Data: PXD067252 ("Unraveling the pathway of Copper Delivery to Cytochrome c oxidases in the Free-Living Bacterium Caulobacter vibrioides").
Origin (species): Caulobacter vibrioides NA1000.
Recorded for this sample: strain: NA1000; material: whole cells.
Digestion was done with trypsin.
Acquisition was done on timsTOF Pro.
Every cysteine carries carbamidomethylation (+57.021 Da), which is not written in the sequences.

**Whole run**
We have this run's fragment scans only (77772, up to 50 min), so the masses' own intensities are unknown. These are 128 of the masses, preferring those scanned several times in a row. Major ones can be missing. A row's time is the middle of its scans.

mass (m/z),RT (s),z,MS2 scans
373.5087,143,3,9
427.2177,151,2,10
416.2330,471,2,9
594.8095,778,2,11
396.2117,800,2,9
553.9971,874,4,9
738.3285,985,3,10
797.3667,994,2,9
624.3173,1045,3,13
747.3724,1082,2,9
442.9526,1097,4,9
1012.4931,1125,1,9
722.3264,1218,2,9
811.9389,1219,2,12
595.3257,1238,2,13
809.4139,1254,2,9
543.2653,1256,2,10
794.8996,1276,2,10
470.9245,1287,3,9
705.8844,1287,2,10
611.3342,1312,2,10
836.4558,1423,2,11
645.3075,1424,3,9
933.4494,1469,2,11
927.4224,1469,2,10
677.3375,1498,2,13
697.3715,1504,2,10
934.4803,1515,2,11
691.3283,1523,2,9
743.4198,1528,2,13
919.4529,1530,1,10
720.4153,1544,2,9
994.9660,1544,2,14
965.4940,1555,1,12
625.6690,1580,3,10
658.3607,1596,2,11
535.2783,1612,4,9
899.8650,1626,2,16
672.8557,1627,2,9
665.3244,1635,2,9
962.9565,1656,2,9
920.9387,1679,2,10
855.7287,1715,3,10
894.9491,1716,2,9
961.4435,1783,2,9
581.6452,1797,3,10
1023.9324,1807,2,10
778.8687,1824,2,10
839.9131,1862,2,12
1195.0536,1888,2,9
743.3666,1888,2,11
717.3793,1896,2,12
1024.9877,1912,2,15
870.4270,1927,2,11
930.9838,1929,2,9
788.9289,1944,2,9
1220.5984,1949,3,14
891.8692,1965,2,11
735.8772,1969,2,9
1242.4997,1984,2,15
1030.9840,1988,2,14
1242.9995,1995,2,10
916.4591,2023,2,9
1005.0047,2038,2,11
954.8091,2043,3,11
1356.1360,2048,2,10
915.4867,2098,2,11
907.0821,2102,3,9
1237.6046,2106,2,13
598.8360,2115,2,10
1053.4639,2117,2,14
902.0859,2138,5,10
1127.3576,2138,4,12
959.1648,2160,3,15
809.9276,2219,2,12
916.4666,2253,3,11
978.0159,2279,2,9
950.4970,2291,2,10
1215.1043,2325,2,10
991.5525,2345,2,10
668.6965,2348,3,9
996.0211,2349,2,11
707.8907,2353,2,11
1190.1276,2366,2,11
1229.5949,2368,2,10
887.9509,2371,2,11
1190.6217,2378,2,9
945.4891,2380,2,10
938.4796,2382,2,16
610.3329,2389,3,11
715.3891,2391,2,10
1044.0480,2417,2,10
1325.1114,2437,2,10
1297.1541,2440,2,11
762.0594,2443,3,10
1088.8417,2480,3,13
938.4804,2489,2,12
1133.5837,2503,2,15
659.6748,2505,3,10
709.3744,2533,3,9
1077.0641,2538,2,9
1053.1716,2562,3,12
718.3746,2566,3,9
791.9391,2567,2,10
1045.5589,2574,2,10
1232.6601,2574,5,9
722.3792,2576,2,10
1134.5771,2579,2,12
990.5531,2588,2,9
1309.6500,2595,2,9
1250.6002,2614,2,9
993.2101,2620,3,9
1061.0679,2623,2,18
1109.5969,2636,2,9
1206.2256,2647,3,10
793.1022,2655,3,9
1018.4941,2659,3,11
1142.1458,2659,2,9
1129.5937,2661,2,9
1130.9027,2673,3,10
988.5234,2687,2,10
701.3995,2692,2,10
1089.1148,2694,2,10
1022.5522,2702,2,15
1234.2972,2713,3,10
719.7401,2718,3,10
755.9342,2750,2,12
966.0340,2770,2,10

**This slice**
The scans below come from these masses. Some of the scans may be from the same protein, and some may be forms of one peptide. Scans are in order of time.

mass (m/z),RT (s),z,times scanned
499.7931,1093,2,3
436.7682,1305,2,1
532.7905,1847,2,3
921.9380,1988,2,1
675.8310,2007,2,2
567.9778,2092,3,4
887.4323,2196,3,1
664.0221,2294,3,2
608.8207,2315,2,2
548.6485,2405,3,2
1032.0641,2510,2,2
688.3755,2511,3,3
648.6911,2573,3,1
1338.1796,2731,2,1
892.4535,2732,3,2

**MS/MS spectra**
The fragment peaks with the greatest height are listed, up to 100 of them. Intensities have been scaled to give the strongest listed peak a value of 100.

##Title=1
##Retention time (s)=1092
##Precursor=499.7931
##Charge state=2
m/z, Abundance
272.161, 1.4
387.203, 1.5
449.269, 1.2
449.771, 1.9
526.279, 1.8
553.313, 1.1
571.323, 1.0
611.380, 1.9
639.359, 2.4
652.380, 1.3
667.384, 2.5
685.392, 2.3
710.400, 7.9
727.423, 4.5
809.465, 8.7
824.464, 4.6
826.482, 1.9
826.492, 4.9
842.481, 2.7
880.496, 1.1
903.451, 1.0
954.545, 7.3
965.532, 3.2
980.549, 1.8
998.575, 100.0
Sequences that fit: {"TAVALRPDR": 0.99}
Source protein: Coproporphyrinogen-III oxidase (hemN, A0A0H3C9G8)
Ions assigned:
mz,ion
387.203,y3
727.423,y6
826.492,y7
449.269,y8++
272.161,b3
824.464,b8
526.279,y4-NH3
639.359,y5-NH3
710.400,y6-NH3
809.465,y7-NH3
880.496,y8-NH3
998.575,p

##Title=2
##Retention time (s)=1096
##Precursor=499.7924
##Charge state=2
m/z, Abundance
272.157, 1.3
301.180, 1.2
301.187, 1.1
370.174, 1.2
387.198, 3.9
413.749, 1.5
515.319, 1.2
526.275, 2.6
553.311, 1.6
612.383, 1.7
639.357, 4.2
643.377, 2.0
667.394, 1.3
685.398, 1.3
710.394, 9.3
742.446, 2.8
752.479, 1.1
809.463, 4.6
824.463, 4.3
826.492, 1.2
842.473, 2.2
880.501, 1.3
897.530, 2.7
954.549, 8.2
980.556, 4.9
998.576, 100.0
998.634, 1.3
Same precursor as scan 1 and at about the same time. The peaks in common include that scan's b8, y3 and y7.
Sequences that fit: {"TAVALRPDR": 0.99}
Source protein: Coproporphyrinogen-III oxidase (hemN, A0A0H3C9G8)
Ions assigned:
mz,ion
387.198,y3
826.492,y7
413.749,y7++
897.530,y8
612.383,b6
824.463,b8
370.174,y3-NH3
526.275,y4-NH3
639.357,y5-NH3
710.394,y6-NH3
809.463,y7-NH3
880.501,y8-NH3
998.576,p

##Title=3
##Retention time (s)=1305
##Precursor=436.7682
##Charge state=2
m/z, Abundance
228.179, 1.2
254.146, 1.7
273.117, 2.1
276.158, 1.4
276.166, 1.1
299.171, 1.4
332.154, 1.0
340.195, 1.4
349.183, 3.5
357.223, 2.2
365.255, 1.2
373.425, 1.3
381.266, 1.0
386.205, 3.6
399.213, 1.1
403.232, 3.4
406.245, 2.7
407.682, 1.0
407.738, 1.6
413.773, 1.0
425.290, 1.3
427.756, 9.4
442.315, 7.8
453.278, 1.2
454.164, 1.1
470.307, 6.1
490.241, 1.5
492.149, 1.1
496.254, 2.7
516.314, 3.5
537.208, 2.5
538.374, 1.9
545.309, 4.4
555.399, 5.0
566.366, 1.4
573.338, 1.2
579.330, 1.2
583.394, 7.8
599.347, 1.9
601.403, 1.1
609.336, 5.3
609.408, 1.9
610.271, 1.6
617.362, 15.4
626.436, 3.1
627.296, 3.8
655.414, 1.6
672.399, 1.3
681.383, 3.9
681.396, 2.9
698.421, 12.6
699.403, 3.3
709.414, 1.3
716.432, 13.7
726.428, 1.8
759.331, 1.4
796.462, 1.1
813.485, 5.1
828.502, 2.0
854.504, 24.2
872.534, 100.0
Sequences that fit: {"RVTILDR": 0.99}
Source protein: Lrp-family transcriptional regulator (CCNA_03281, A0A0H3CCW8)
Ions assigned:
mz,ion
403.232,y3
516.314,y4
617.362,y5
716.432,y6
357.223,b3
470.307,b4
583.394,b5
698.421,b6
273.117,y2-NH3
386.205,y3-NH3
599.347,y5-H2O
699.403,y6-NH3
340.195,b3-NH3
453.278,b4-NH3
566.366,b5-NH3
681.396,b6-NH3
228.179,a2
442.315,a4
555.399,a5
872.534,p

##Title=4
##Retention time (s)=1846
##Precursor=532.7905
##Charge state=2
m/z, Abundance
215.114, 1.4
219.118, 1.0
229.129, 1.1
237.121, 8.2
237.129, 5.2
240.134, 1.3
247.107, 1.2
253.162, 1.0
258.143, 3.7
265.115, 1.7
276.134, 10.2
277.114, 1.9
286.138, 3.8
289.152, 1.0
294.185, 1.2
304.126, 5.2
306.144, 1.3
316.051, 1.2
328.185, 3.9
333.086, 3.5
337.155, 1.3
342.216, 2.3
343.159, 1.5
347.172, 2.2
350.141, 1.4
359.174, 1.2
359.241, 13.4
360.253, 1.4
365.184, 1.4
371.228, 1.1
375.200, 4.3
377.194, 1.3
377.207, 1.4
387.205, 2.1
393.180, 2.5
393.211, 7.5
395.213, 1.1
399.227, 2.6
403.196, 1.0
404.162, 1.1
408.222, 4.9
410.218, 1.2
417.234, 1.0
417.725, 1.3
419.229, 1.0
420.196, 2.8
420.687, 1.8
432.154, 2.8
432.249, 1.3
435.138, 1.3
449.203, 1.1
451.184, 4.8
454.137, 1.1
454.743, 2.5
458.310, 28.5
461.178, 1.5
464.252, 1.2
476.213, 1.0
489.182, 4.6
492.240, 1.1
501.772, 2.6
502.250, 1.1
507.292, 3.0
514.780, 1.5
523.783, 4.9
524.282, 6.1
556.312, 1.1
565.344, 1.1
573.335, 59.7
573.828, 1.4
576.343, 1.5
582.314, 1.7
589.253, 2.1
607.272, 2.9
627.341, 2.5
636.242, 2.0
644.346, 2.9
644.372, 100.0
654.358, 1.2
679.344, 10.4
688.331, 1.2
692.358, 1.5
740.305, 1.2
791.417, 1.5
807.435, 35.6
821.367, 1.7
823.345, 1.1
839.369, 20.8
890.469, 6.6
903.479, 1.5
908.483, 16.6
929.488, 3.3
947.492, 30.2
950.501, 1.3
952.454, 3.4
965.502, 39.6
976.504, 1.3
Sequences that fit: {"VGTYADVLAR": 0.99}
Source protein: Coproporphyrinogen-III oxidase (hemN, A0A0H3C9G8)
Ions assigned:
mz,ion
359.241,y3
458.310,y4
573.335,y5
644.372,y6
807.435,y7
908.483,y8
454.743,y8++
965.502,y9
258.143,b3
492.240,b5
607.272,b6
890.469,b9
229.129,y2-NH3
342.216,y3-NH3
556.312,y5-NH3
627.341,y6-NH3
395.213,y7-H2O++
947.492,y9-H2O
240.134,b3-H2O
403.196,b4-H2O
589.253,b6-H2O
688.331,b7-H2O
464.252,a5
523.783,p-H2O++
524.282,p-NH3++
286.138,int ADV
328.185,int DVL
399.227,int ADVL
449.203,int YADV
451.184,int TYAD
Apparently also in the isolation window: LICGDVGFGK (2+), giving b3 387.205, y4 408.222, y5 507.292, y7 679.344, y8 839.369, y9 952.454

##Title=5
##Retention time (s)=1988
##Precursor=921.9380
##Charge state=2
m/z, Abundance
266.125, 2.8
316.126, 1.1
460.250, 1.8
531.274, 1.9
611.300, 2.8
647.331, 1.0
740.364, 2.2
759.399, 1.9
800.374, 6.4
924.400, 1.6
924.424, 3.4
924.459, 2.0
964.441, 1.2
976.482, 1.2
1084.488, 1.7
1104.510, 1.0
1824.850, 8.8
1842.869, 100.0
Sequences that fit: {"HQTMIQETDLADIDGR": 0.90}
Source protein: Coproporphyrinogen-III oxidase (hemN, A0A0H3C9G8)
Ions assigned:
mz,ion
460.250,y4
759.399,y7
1104.510,y10
266.125,b2
611.300,b5
1084.488,b9
1842.869,p

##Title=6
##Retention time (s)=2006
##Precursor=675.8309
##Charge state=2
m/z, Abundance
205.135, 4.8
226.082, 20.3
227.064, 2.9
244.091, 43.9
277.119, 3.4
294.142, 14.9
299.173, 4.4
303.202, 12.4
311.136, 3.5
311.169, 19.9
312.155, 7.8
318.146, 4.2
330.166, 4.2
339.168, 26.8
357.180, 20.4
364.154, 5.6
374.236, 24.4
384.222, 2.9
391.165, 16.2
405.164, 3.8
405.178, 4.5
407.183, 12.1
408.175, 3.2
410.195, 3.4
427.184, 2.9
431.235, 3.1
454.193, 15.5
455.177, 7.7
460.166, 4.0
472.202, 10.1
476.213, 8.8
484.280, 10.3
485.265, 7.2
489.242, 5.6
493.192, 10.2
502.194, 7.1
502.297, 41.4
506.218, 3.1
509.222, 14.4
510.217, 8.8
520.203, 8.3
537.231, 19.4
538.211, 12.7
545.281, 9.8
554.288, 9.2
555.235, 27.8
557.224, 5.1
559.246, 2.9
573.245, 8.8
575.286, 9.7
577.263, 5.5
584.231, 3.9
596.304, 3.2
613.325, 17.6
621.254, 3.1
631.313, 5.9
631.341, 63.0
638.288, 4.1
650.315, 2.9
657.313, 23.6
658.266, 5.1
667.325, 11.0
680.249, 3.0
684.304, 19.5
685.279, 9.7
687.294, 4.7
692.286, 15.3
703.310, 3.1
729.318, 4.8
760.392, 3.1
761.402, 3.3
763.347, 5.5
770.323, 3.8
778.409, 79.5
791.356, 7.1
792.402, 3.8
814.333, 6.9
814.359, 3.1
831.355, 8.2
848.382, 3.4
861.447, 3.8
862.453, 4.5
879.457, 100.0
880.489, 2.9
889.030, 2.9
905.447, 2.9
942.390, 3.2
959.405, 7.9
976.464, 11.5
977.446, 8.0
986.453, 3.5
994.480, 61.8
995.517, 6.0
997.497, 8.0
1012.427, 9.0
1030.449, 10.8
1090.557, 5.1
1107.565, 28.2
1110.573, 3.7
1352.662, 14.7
Sequences that fit: {"ENLDTFEQAVGK": 0.99}
Source protein: Lrp-family transcriptional regulator (CCNA_03281, A0A0H3CCW8)
Ions assigned:
mz,ion
303.202,y3
374.236,y4
502.297,y5
631.341,y6
778.409,y7
879.457,y8
994.480,y9
1107.565,y10
554.288,y10++
244.091,b2
357.180,b3
472.202,b4
573.245,b5
485.265,y5-NH3
613.325,y6-H2O
760.392,y7-H2O
861.447,y8-H2O
976.464,y9-H2O
977.446,y9-NH3
545.281,y10-H2O++
226.082,b2-H2O
227.064,b2-NH3
339.168,b3-H2O
454.193,b4-H2O
455.177,b4-NH3
555.235,b5-H2O
831.355,b7-H2O
959.405,b8-H2O
1030.449,b9-H2O
667.325,p-NH3++
277.119,int FE
299.173,int QAV
312.155,int LDT-H2O
330.166,int LDT
405.178,int FEQ
476.213,int FEQA
493.192,int DTFE

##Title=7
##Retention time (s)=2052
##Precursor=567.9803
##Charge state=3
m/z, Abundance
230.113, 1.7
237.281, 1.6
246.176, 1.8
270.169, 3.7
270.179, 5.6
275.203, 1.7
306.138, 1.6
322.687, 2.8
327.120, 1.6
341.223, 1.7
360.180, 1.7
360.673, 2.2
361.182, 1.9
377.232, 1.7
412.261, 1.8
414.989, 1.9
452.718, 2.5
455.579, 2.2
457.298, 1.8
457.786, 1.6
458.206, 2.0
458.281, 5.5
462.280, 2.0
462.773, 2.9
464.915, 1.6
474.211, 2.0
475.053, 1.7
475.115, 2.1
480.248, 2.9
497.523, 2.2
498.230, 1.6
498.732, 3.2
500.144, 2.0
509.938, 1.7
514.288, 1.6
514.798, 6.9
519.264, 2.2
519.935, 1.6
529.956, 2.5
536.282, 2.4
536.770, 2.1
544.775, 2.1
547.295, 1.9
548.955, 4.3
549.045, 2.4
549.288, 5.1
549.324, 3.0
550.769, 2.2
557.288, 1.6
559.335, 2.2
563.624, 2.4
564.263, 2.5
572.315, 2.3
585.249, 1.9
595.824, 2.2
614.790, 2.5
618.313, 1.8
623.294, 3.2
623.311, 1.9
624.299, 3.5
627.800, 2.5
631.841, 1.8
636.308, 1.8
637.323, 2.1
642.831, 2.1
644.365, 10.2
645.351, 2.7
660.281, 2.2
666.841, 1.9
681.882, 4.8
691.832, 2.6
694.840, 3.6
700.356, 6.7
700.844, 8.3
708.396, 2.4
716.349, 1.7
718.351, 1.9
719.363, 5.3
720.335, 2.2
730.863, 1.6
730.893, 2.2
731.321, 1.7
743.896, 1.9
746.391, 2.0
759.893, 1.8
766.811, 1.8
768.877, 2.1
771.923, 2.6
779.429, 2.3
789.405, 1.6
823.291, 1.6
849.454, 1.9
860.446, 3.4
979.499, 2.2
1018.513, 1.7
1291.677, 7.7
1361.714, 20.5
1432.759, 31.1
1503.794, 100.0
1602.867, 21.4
Sequences that fit: {"VVAAAFDDRLPATVTR": 0.98}
Source protein: Coproporphyrinogen-III oxidase (hemN, A0A0H3C9G8)
Ions assigned:
mz,ion
644.365,y6
322.687,y6++
514.798,y9++
572.315,y10++
1361.714,y12
1432.759,y13
1503.794,y14
1602.867,y15
270.179,b3
341.223,b4
412.261,b5
559.335,b6
458.281,y4-H2O
637.323,y11-NH3++
743.896,y14-NH3++

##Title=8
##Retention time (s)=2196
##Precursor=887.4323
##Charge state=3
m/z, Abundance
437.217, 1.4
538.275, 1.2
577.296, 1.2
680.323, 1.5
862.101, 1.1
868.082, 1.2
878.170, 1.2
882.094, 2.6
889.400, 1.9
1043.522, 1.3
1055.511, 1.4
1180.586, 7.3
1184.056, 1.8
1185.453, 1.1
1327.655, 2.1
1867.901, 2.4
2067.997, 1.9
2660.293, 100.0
Sequences that fit: {"LGEHDGLAHLHFGGGSPNALSPSDFK": 0.90}
Source protein: Coproporphyrinogen-III oxidase (hemN, A0A0H3C9G8)
Ions assigned:
mz,ion
680.323,y6
538.275,y10++
437.217,b4
1043.522,b10
1180.586,b11
1327.655,b12
1867.901,b19
2067.997,b21
1184.056,b24++
2660.293,p

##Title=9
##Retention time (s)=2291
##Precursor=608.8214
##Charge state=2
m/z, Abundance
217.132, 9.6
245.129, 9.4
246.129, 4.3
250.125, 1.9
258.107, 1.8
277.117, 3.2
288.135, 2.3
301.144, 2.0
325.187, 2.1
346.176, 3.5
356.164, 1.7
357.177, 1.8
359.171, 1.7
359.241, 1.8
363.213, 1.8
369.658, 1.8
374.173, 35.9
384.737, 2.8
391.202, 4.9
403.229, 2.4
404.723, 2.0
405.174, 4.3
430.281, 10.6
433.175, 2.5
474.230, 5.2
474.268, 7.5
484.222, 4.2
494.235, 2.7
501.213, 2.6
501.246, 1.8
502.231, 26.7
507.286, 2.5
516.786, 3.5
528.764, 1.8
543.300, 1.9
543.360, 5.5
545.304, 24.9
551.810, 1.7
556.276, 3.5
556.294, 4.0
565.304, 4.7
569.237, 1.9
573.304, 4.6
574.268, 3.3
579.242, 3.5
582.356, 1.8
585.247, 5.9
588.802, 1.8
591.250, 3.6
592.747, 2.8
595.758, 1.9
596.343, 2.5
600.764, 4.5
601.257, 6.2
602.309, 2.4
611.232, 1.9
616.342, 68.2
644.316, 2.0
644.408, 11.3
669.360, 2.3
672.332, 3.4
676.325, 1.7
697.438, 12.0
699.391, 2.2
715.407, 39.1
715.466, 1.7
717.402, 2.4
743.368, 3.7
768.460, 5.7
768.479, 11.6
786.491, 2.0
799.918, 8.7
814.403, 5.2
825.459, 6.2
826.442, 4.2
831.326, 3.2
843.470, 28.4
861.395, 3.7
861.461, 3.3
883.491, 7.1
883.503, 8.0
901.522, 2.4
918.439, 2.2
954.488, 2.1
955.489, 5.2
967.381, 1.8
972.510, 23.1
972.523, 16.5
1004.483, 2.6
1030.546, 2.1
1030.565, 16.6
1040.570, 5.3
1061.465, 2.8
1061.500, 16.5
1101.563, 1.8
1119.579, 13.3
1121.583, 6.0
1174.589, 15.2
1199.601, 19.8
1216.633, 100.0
Sequences that fit: {"PFEQVAAAVER": 0.99}
Source protein: Coproporphyrinogen-III oxidase (hemN, A0A0H3C9G8)
Ions assigned:
mz,ion
403.229,y3
474.268,y4
545.304,y5
616.342,y6
715.407,y7
843.470,y8
972.510,y9
1119.579,y10
245.129,b2
374.173,b3
502.231,b4
672.332,b6
743.368,b7
814.403,b8
825.459,y8-H2O
826.442,y8-NH3
954.488,y9-H2O
955.489,y9-NH3
1101.563,y10-H2O
356.164,b3-H2O
484.222,b4-H2O
217.132,a2
346.176,a3
1216.633,p
258.107,int EQ
277.117,int FE
357.177,int EQV
405.174,int FEQ

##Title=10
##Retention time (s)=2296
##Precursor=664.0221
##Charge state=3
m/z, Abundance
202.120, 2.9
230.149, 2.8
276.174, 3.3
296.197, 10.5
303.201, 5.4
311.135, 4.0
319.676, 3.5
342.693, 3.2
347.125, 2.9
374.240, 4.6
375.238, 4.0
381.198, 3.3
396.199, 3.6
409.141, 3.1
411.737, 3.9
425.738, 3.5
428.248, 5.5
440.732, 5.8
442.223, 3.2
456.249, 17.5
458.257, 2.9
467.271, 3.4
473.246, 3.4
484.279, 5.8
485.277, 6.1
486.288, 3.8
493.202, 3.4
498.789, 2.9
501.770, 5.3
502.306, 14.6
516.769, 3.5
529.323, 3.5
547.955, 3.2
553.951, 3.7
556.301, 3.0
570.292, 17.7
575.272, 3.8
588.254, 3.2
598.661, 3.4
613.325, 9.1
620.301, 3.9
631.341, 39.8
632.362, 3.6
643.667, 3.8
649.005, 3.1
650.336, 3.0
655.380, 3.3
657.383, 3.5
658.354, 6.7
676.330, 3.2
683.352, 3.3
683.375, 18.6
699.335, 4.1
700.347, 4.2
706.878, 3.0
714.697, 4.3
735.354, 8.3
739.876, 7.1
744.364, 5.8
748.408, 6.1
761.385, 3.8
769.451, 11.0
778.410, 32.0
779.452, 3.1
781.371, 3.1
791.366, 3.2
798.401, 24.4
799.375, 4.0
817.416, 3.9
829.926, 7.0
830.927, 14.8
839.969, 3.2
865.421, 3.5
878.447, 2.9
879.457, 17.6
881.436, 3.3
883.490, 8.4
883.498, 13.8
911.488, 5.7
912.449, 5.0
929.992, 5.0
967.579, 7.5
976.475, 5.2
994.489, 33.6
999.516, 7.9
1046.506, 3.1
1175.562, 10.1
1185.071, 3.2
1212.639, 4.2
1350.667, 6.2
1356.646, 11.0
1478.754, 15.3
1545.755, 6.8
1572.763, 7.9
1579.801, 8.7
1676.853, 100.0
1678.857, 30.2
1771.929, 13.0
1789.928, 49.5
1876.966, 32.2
Against scan 6, this peptide measures about 639.40 Da heavier. Recurring here: scan 6's y3, y4, y5, y6, y7, y8 and y9. Shifted by that mass: scan 6's b2 to 883.490 (b8 here), b5 to 1212.639 (b11 here).
Sequences that fit: {"LSLPTKENLDTFEQAVGK": 0.99}
Source protein: Lrp-family transcriptional regulator (CCNA_03281, A0A0H3CCW8)
Ions assigned:
mz,ion
303.201,y3
374.240,y4
502.306,y5
631.341,y6
778.410,y7
879.457,y8
994.489,y9
1350.667,y12
1478.754,y13
739.876,y13++
1579.801,y14
1676.853,y15
1789.928,y16
1876.966,y17
769.451,b7
883.490,b8
498.789,b9++
556.301,b10++
1212.639,b11
485.277,y5-NH3
613.325,y6-H2O
761.385,y7-NH3
381.198,y7-NH3++
976.475,y9-H2O
829.926,y15-H2O++
1771.929,y16-H2O
929.992,y17-H2O++
296.197,b3-H2O
658.354,p-NH3+++
230.149,int TK
456.249,int PTKE
570.292,int PTKEN
683.375,int PTKENL

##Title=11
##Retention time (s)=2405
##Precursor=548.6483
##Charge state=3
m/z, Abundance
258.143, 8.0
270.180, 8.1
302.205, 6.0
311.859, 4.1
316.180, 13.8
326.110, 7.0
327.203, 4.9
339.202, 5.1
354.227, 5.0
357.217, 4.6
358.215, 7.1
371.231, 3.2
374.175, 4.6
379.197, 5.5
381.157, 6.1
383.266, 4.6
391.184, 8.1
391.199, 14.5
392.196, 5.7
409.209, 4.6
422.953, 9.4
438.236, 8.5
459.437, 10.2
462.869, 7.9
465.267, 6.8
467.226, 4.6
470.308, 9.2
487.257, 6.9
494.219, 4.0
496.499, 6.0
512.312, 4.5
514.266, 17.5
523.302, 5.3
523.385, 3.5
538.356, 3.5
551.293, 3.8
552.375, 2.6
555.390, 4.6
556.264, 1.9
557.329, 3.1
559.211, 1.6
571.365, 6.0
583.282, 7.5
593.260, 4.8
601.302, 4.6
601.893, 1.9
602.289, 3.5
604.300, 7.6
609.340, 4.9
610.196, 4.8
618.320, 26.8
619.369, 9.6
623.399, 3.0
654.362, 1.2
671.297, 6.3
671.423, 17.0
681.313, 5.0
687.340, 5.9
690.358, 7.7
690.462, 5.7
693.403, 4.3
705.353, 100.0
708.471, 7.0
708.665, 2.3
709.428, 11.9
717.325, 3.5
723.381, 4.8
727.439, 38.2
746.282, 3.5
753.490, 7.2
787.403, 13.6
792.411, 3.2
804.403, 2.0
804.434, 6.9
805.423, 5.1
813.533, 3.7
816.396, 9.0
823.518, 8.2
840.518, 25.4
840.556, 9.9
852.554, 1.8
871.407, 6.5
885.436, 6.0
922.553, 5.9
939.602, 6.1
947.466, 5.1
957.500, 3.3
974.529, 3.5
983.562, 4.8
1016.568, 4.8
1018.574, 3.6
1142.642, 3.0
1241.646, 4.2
Sequences that fit: {"DKLLSLGLVSNIESR": 0.99}
Source protein: Lrp-family transcriptional regulator (CCNA_03281, A0A0H3CCW8)
Ions assigned:
mz,ion
391.199,y3
618.320,y5
705.353,y6
804.434,y7
974.529,y9
357.217,b3
557.329,b5
727.439,b7
840.518,b8
939.602,b9
487.257,y4-NH3
601.302,y5-NH3
687.340,y6-H2O
787.403,y7-NH3
957.500,y9-NH3
339.202,b3-H2O
327.203,b6-NH3++
709.428,b7-H2O
922.553,b9-NH3
270.180,int GLV
371.231,int LSLG
383.266,int LGLV

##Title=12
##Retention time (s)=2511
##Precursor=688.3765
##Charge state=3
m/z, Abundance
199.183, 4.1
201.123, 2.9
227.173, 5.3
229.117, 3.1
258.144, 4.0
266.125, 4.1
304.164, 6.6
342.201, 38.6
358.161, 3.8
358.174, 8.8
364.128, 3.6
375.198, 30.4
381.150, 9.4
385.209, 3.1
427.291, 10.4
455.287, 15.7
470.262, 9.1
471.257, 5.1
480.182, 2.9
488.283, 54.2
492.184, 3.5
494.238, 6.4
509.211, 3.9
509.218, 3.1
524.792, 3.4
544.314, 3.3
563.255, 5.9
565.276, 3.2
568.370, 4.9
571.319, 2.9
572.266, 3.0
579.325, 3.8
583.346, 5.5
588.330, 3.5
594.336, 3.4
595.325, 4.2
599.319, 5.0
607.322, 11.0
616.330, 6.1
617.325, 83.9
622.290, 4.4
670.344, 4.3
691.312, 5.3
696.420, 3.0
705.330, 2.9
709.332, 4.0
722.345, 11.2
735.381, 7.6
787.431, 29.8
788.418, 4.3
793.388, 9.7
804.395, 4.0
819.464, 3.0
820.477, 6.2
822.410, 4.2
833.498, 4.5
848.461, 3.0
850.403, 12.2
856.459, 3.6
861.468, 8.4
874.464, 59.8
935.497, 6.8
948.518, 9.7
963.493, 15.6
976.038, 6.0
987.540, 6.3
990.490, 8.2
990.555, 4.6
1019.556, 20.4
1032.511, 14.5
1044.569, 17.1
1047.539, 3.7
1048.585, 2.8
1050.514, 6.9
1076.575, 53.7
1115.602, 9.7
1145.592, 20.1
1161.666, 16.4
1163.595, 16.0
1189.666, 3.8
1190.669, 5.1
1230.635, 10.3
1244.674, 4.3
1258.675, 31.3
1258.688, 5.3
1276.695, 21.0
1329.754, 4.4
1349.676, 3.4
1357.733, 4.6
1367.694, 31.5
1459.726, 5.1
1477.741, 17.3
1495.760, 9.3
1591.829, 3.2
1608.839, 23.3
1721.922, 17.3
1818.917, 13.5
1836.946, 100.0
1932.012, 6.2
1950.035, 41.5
Sequences that fit: {"ILDLIQHDAGLSVAEIAER": 0.99}
Source protein: Lrp-family transcriptional regulator (CCNA_03281, A0A0H3CCW8)
Ions assigned:
mz,ion
304.164,y2
375.198,y3
488.283,y4
617.325,y5
787.431,y7
874.464,y8
987.540,y9
1044.569,y10
1115.602,y11
1230.635,y12
1367.694,y13
1495.760,y14
1608.839,y15
1721.922,y16
861.468,y16++
1836.946,y17
1950.035,y18
227.173,b2
342.201,b3
455.287,b4
568.370,b5
696.420,b6
833.498,b7
948.518,b8
1019.556,b9
1076.575,b10
1189.666,b11
595.325,b11++
1276.695,b12
788.418,b15++
358.174,y3-NH3
471.257,y4-NH3
599.319,y5-H2O
670.344,y6-H2O
385.209,y7-H2O++
856.459,y8-H2O
1349.676,y13-H2O
1477.741,y14-H2O
1591.829,y15-NH3
1818.917,y17-H2O
1932.012,y18-H2O
1258.675,b12-H2O
1357.733,b13-H2O
199.183,a2
427.291,a4
1048.585,a10
1161.666,a11
201.123,int LS
229.117,int LD
258.144,int GLS
266.125,int QH
381.150,int QHD
470.262,int DLIQ
494.238,int IQHD
1190.669,b11 isotope

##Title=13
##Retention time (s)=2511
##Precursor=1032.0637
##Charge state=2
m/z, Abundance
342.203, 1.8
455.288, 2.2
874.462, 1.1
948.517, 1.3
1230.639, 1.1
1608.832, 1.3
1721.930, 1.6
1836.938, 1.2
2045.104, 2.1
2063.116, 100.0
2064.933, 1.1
Same neutral mass as scan 12, at another charge and at about the same time. Recurring here: scan 12's b3, b4, b8, y8, y12, y15, y16 and y17.
Sequences that fit: {"ILDLIQHDAGLSVAEIAER": 0.90}
Source protein: Lrp-family transcriptional regulator (CCNA_03281, A0A0H3CCW8)
Ions assigned:
mz,ion
874.462,y8
1230.639,y12
1608.832,y15
1721.930,y16
1836.938,y17
342.203,b3
455.288,b4
948.517,b8
2063.116,p

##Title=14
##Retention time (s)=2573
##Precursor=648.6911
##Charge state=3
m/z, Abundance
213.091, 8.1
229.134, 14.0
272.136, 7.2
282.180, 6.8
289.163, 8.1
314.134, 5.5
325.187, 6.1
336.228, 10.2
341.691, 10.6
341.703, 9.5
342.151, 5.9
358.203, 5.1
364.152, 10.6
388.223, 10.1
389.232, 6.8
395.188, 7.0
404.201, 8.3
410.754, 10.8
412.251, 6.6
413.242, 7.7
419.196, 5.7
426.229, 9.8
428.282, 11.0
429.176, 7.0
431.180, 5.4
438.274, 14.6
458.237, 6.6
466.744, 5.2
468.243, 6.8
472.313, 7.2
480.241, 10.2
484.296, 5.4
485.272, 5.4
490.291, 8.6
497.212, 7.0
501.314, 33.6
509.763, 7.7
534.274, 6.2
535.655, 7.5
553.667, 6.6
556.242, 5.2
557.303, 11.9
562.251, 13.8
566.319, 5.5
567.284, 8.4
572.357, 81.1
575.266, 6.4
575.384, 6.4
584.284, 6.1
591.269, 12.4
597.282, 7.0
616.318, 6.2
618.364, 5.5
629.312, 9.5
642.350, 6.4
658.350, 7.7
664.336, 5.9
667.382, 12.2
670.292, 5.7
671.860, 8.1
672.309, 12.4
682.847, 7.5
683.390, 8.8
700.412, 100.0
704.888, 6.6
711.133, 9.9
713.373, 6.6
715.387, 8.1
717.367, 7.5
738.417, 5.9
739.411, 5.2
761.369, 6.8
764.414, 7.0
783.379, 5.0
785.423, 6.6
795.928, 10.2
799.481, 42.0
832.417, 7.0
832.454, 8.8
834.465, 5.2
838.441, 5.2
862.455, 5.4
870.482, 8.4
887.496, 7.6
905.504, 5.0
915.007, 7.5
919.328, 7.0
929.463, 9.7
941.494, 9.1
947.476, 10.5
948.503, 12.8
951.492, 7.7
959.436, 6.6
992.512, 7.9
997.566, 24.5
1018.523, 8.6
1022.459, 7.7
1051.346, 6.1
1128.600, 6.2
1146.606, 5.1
Sequences that fit: {"VSLGVQTFDPTVQALVNR": 0.90}
Source protein: Coproporphyrinogen-III oxidase (hemN, A0A0H3C9G8)
Ions assigned:
mz,ion
289.163,y2
388.223,y3
501.314,y4
572.357,y5
700.412,y6
799.481,y7
997.566,y9
832.454,b8
947.476,b9
272.136,y2-NH3
484.296,y4-NH3
683.390,y6-NH3
490.291,y9-H2O++
671.860,y12-H2O++
785.423,y14-H2O++
870.482,y16-H2O++
282.180,b3-H2O
438.274,b5-H2O
566.319,b6-H2O
667.382,b7-H2O
929.463,b9-H2O
314.134,int DPT
364.152,int TFD

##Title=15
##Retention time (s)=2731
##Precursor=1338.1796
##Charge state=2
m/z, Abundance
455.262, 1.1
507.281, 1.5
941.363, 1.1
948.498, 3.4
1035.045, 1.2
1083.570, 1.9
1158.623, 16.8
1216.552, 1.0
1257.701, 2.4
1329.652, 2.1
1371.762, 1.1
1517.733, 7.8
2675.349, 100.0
Sequences that fit: {"NFQGYTDDPAPVLVPIGPSSIGQFR": 0.60}
Source protein: Coproporphyrinogen-III oxidase (hemN, A0A0H3C9G8), if the peptide is right
Ions assigned:
mz,ion
948.498,y9
1158.623,y11
1257.701,y12
941.363,b8
1517.733,b14
1329.652,p-NH3++
2675.349,p

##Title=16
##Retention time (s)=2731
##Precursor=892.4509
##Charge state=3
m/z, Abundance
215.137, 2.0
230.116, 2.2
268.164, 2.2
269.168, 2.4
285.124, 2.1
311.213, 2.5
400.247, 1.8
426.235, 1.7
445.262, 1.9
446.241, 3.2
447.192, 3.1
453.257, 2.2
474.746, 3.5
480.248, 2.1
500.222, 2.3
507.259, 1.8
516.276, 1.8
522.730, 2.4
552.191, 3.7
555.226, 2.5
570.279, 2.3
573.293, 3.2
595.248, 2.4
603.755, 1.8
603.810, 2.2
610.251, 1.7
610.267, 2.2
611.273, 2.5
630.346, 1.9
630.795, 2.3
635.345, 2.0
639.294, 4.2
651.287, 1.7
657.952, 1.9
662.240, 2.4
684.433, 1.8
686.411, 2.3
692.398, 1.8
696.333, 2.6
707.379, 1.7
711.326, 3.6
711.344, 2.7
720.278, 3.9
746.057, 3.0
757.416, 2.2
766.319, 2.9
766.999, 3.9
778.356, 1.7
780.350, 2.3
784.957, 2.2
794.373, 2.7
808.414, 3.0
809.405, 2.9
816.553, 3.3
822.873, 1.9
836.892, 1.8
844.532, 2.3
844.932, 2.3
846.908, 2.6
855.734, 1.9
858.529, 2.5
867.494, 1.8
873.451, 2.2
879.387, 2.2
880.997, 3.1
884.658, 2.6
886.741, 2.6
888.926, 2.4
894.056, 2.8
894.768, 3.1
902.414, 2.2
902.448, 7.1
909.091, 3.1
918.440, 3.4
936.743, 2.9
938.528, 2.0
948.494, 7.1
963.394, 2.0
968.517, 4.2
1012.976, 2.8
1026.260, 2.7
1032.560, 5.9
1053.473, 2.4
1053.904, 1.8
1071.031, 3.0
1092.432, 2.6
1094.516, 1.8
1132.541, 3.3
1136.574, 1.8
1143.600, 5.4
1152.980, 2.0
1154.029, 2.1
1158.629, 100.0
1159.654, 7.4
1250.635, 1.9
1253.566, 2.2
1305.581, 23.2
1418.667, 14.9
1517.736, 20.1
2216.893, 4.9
Sequences that fit: {"NFQGYTDDPAPVLVPIGPSSIGQFR": 0.90}
Source protein: Coproporphyrinogen-III oxidase (hemN, A0A0H3C9G8)
Ions assigned:
mz,ion
507.259,y4
707.379,y6
446.241,y8++
948.494,y9
474.746,y9++
1158.629,y11
1143.600,y22++
447.192,b4
610.267,b5
1305.581,b12
1418.667,b13
1517.736,b14
873.451,y8-H2O
1092.432,b10-NH3

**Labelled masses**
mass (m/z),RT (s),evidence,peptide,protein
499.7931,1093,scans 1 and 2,TAVALRPDR,hemN
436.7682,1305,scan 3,RVTILDR,Lrp-family transcriptional regulator (A0A0H3CCW8)
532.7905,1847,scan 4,VGTYADVLAR,hemN
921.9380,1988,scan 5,HQTMIQETDLADIDGR,hemN
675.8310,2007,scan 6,ENLDTFEQAVGK,Lrp-family transcriptional regulator (A0A0H3CCW8)
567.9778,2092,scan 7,VVAAAFDDRLPATVTR,hemN
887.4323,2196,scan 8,LGEHDGLAHLHFGGGSPNALSPSDFK,hemN
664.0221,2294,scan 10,LSLPTKENLDTFEQAVGK,Lrp-family transcriptional regulator (A0A0H3CCW8)
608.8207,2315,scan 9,PFEQVAAAVER,hemN
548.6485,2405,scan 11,DKLLSLGLVSNIESR,Lrp-family transcriptional regulator (A0A0H3CCW8)
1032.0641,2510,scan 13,ILDLIQHDAGLSVAEIAER,Lrp-family transcriptional regulator (A0A0H3CCW8)
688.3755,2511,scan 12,ILDLIQHDAGLSVAEIAER,Lrp-family transcriptional regulator (A0A0H3CCW8)
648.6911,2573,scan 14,VSLGVQTFDPTVQALVNR,hemN
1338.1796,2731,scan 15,NFQGYTDDPAPVLVPIGPSSIGQFR (uncertain),"hemN, if the peptide is right"
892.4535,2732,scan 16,NFQGYTDDPAPVLVPIGPSSIGQFR,hemN

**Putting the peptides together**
- Scans 1, 2, 4, 5, 7, 8, 9, 14 and 16: 8 peptides of Coproporphyrinogen-III oxidase (hemN, A0A0H3C9G8). These scans cover residues 81-90, 99-124, 167-184, 187-197, 228-236, 251-266, 309-333 and 434-449 of its 454 residues. Scan 15 may belong here too.
- Scans 3, 6, 10, 11, 12 and 13: 5 peptides of Lrp-family transcriptional regulator (CCNA_03281, A0A0H3CCW8). These scans cover residues 12-30, 54-60, 75-92 and 126-140 of its 165 residues.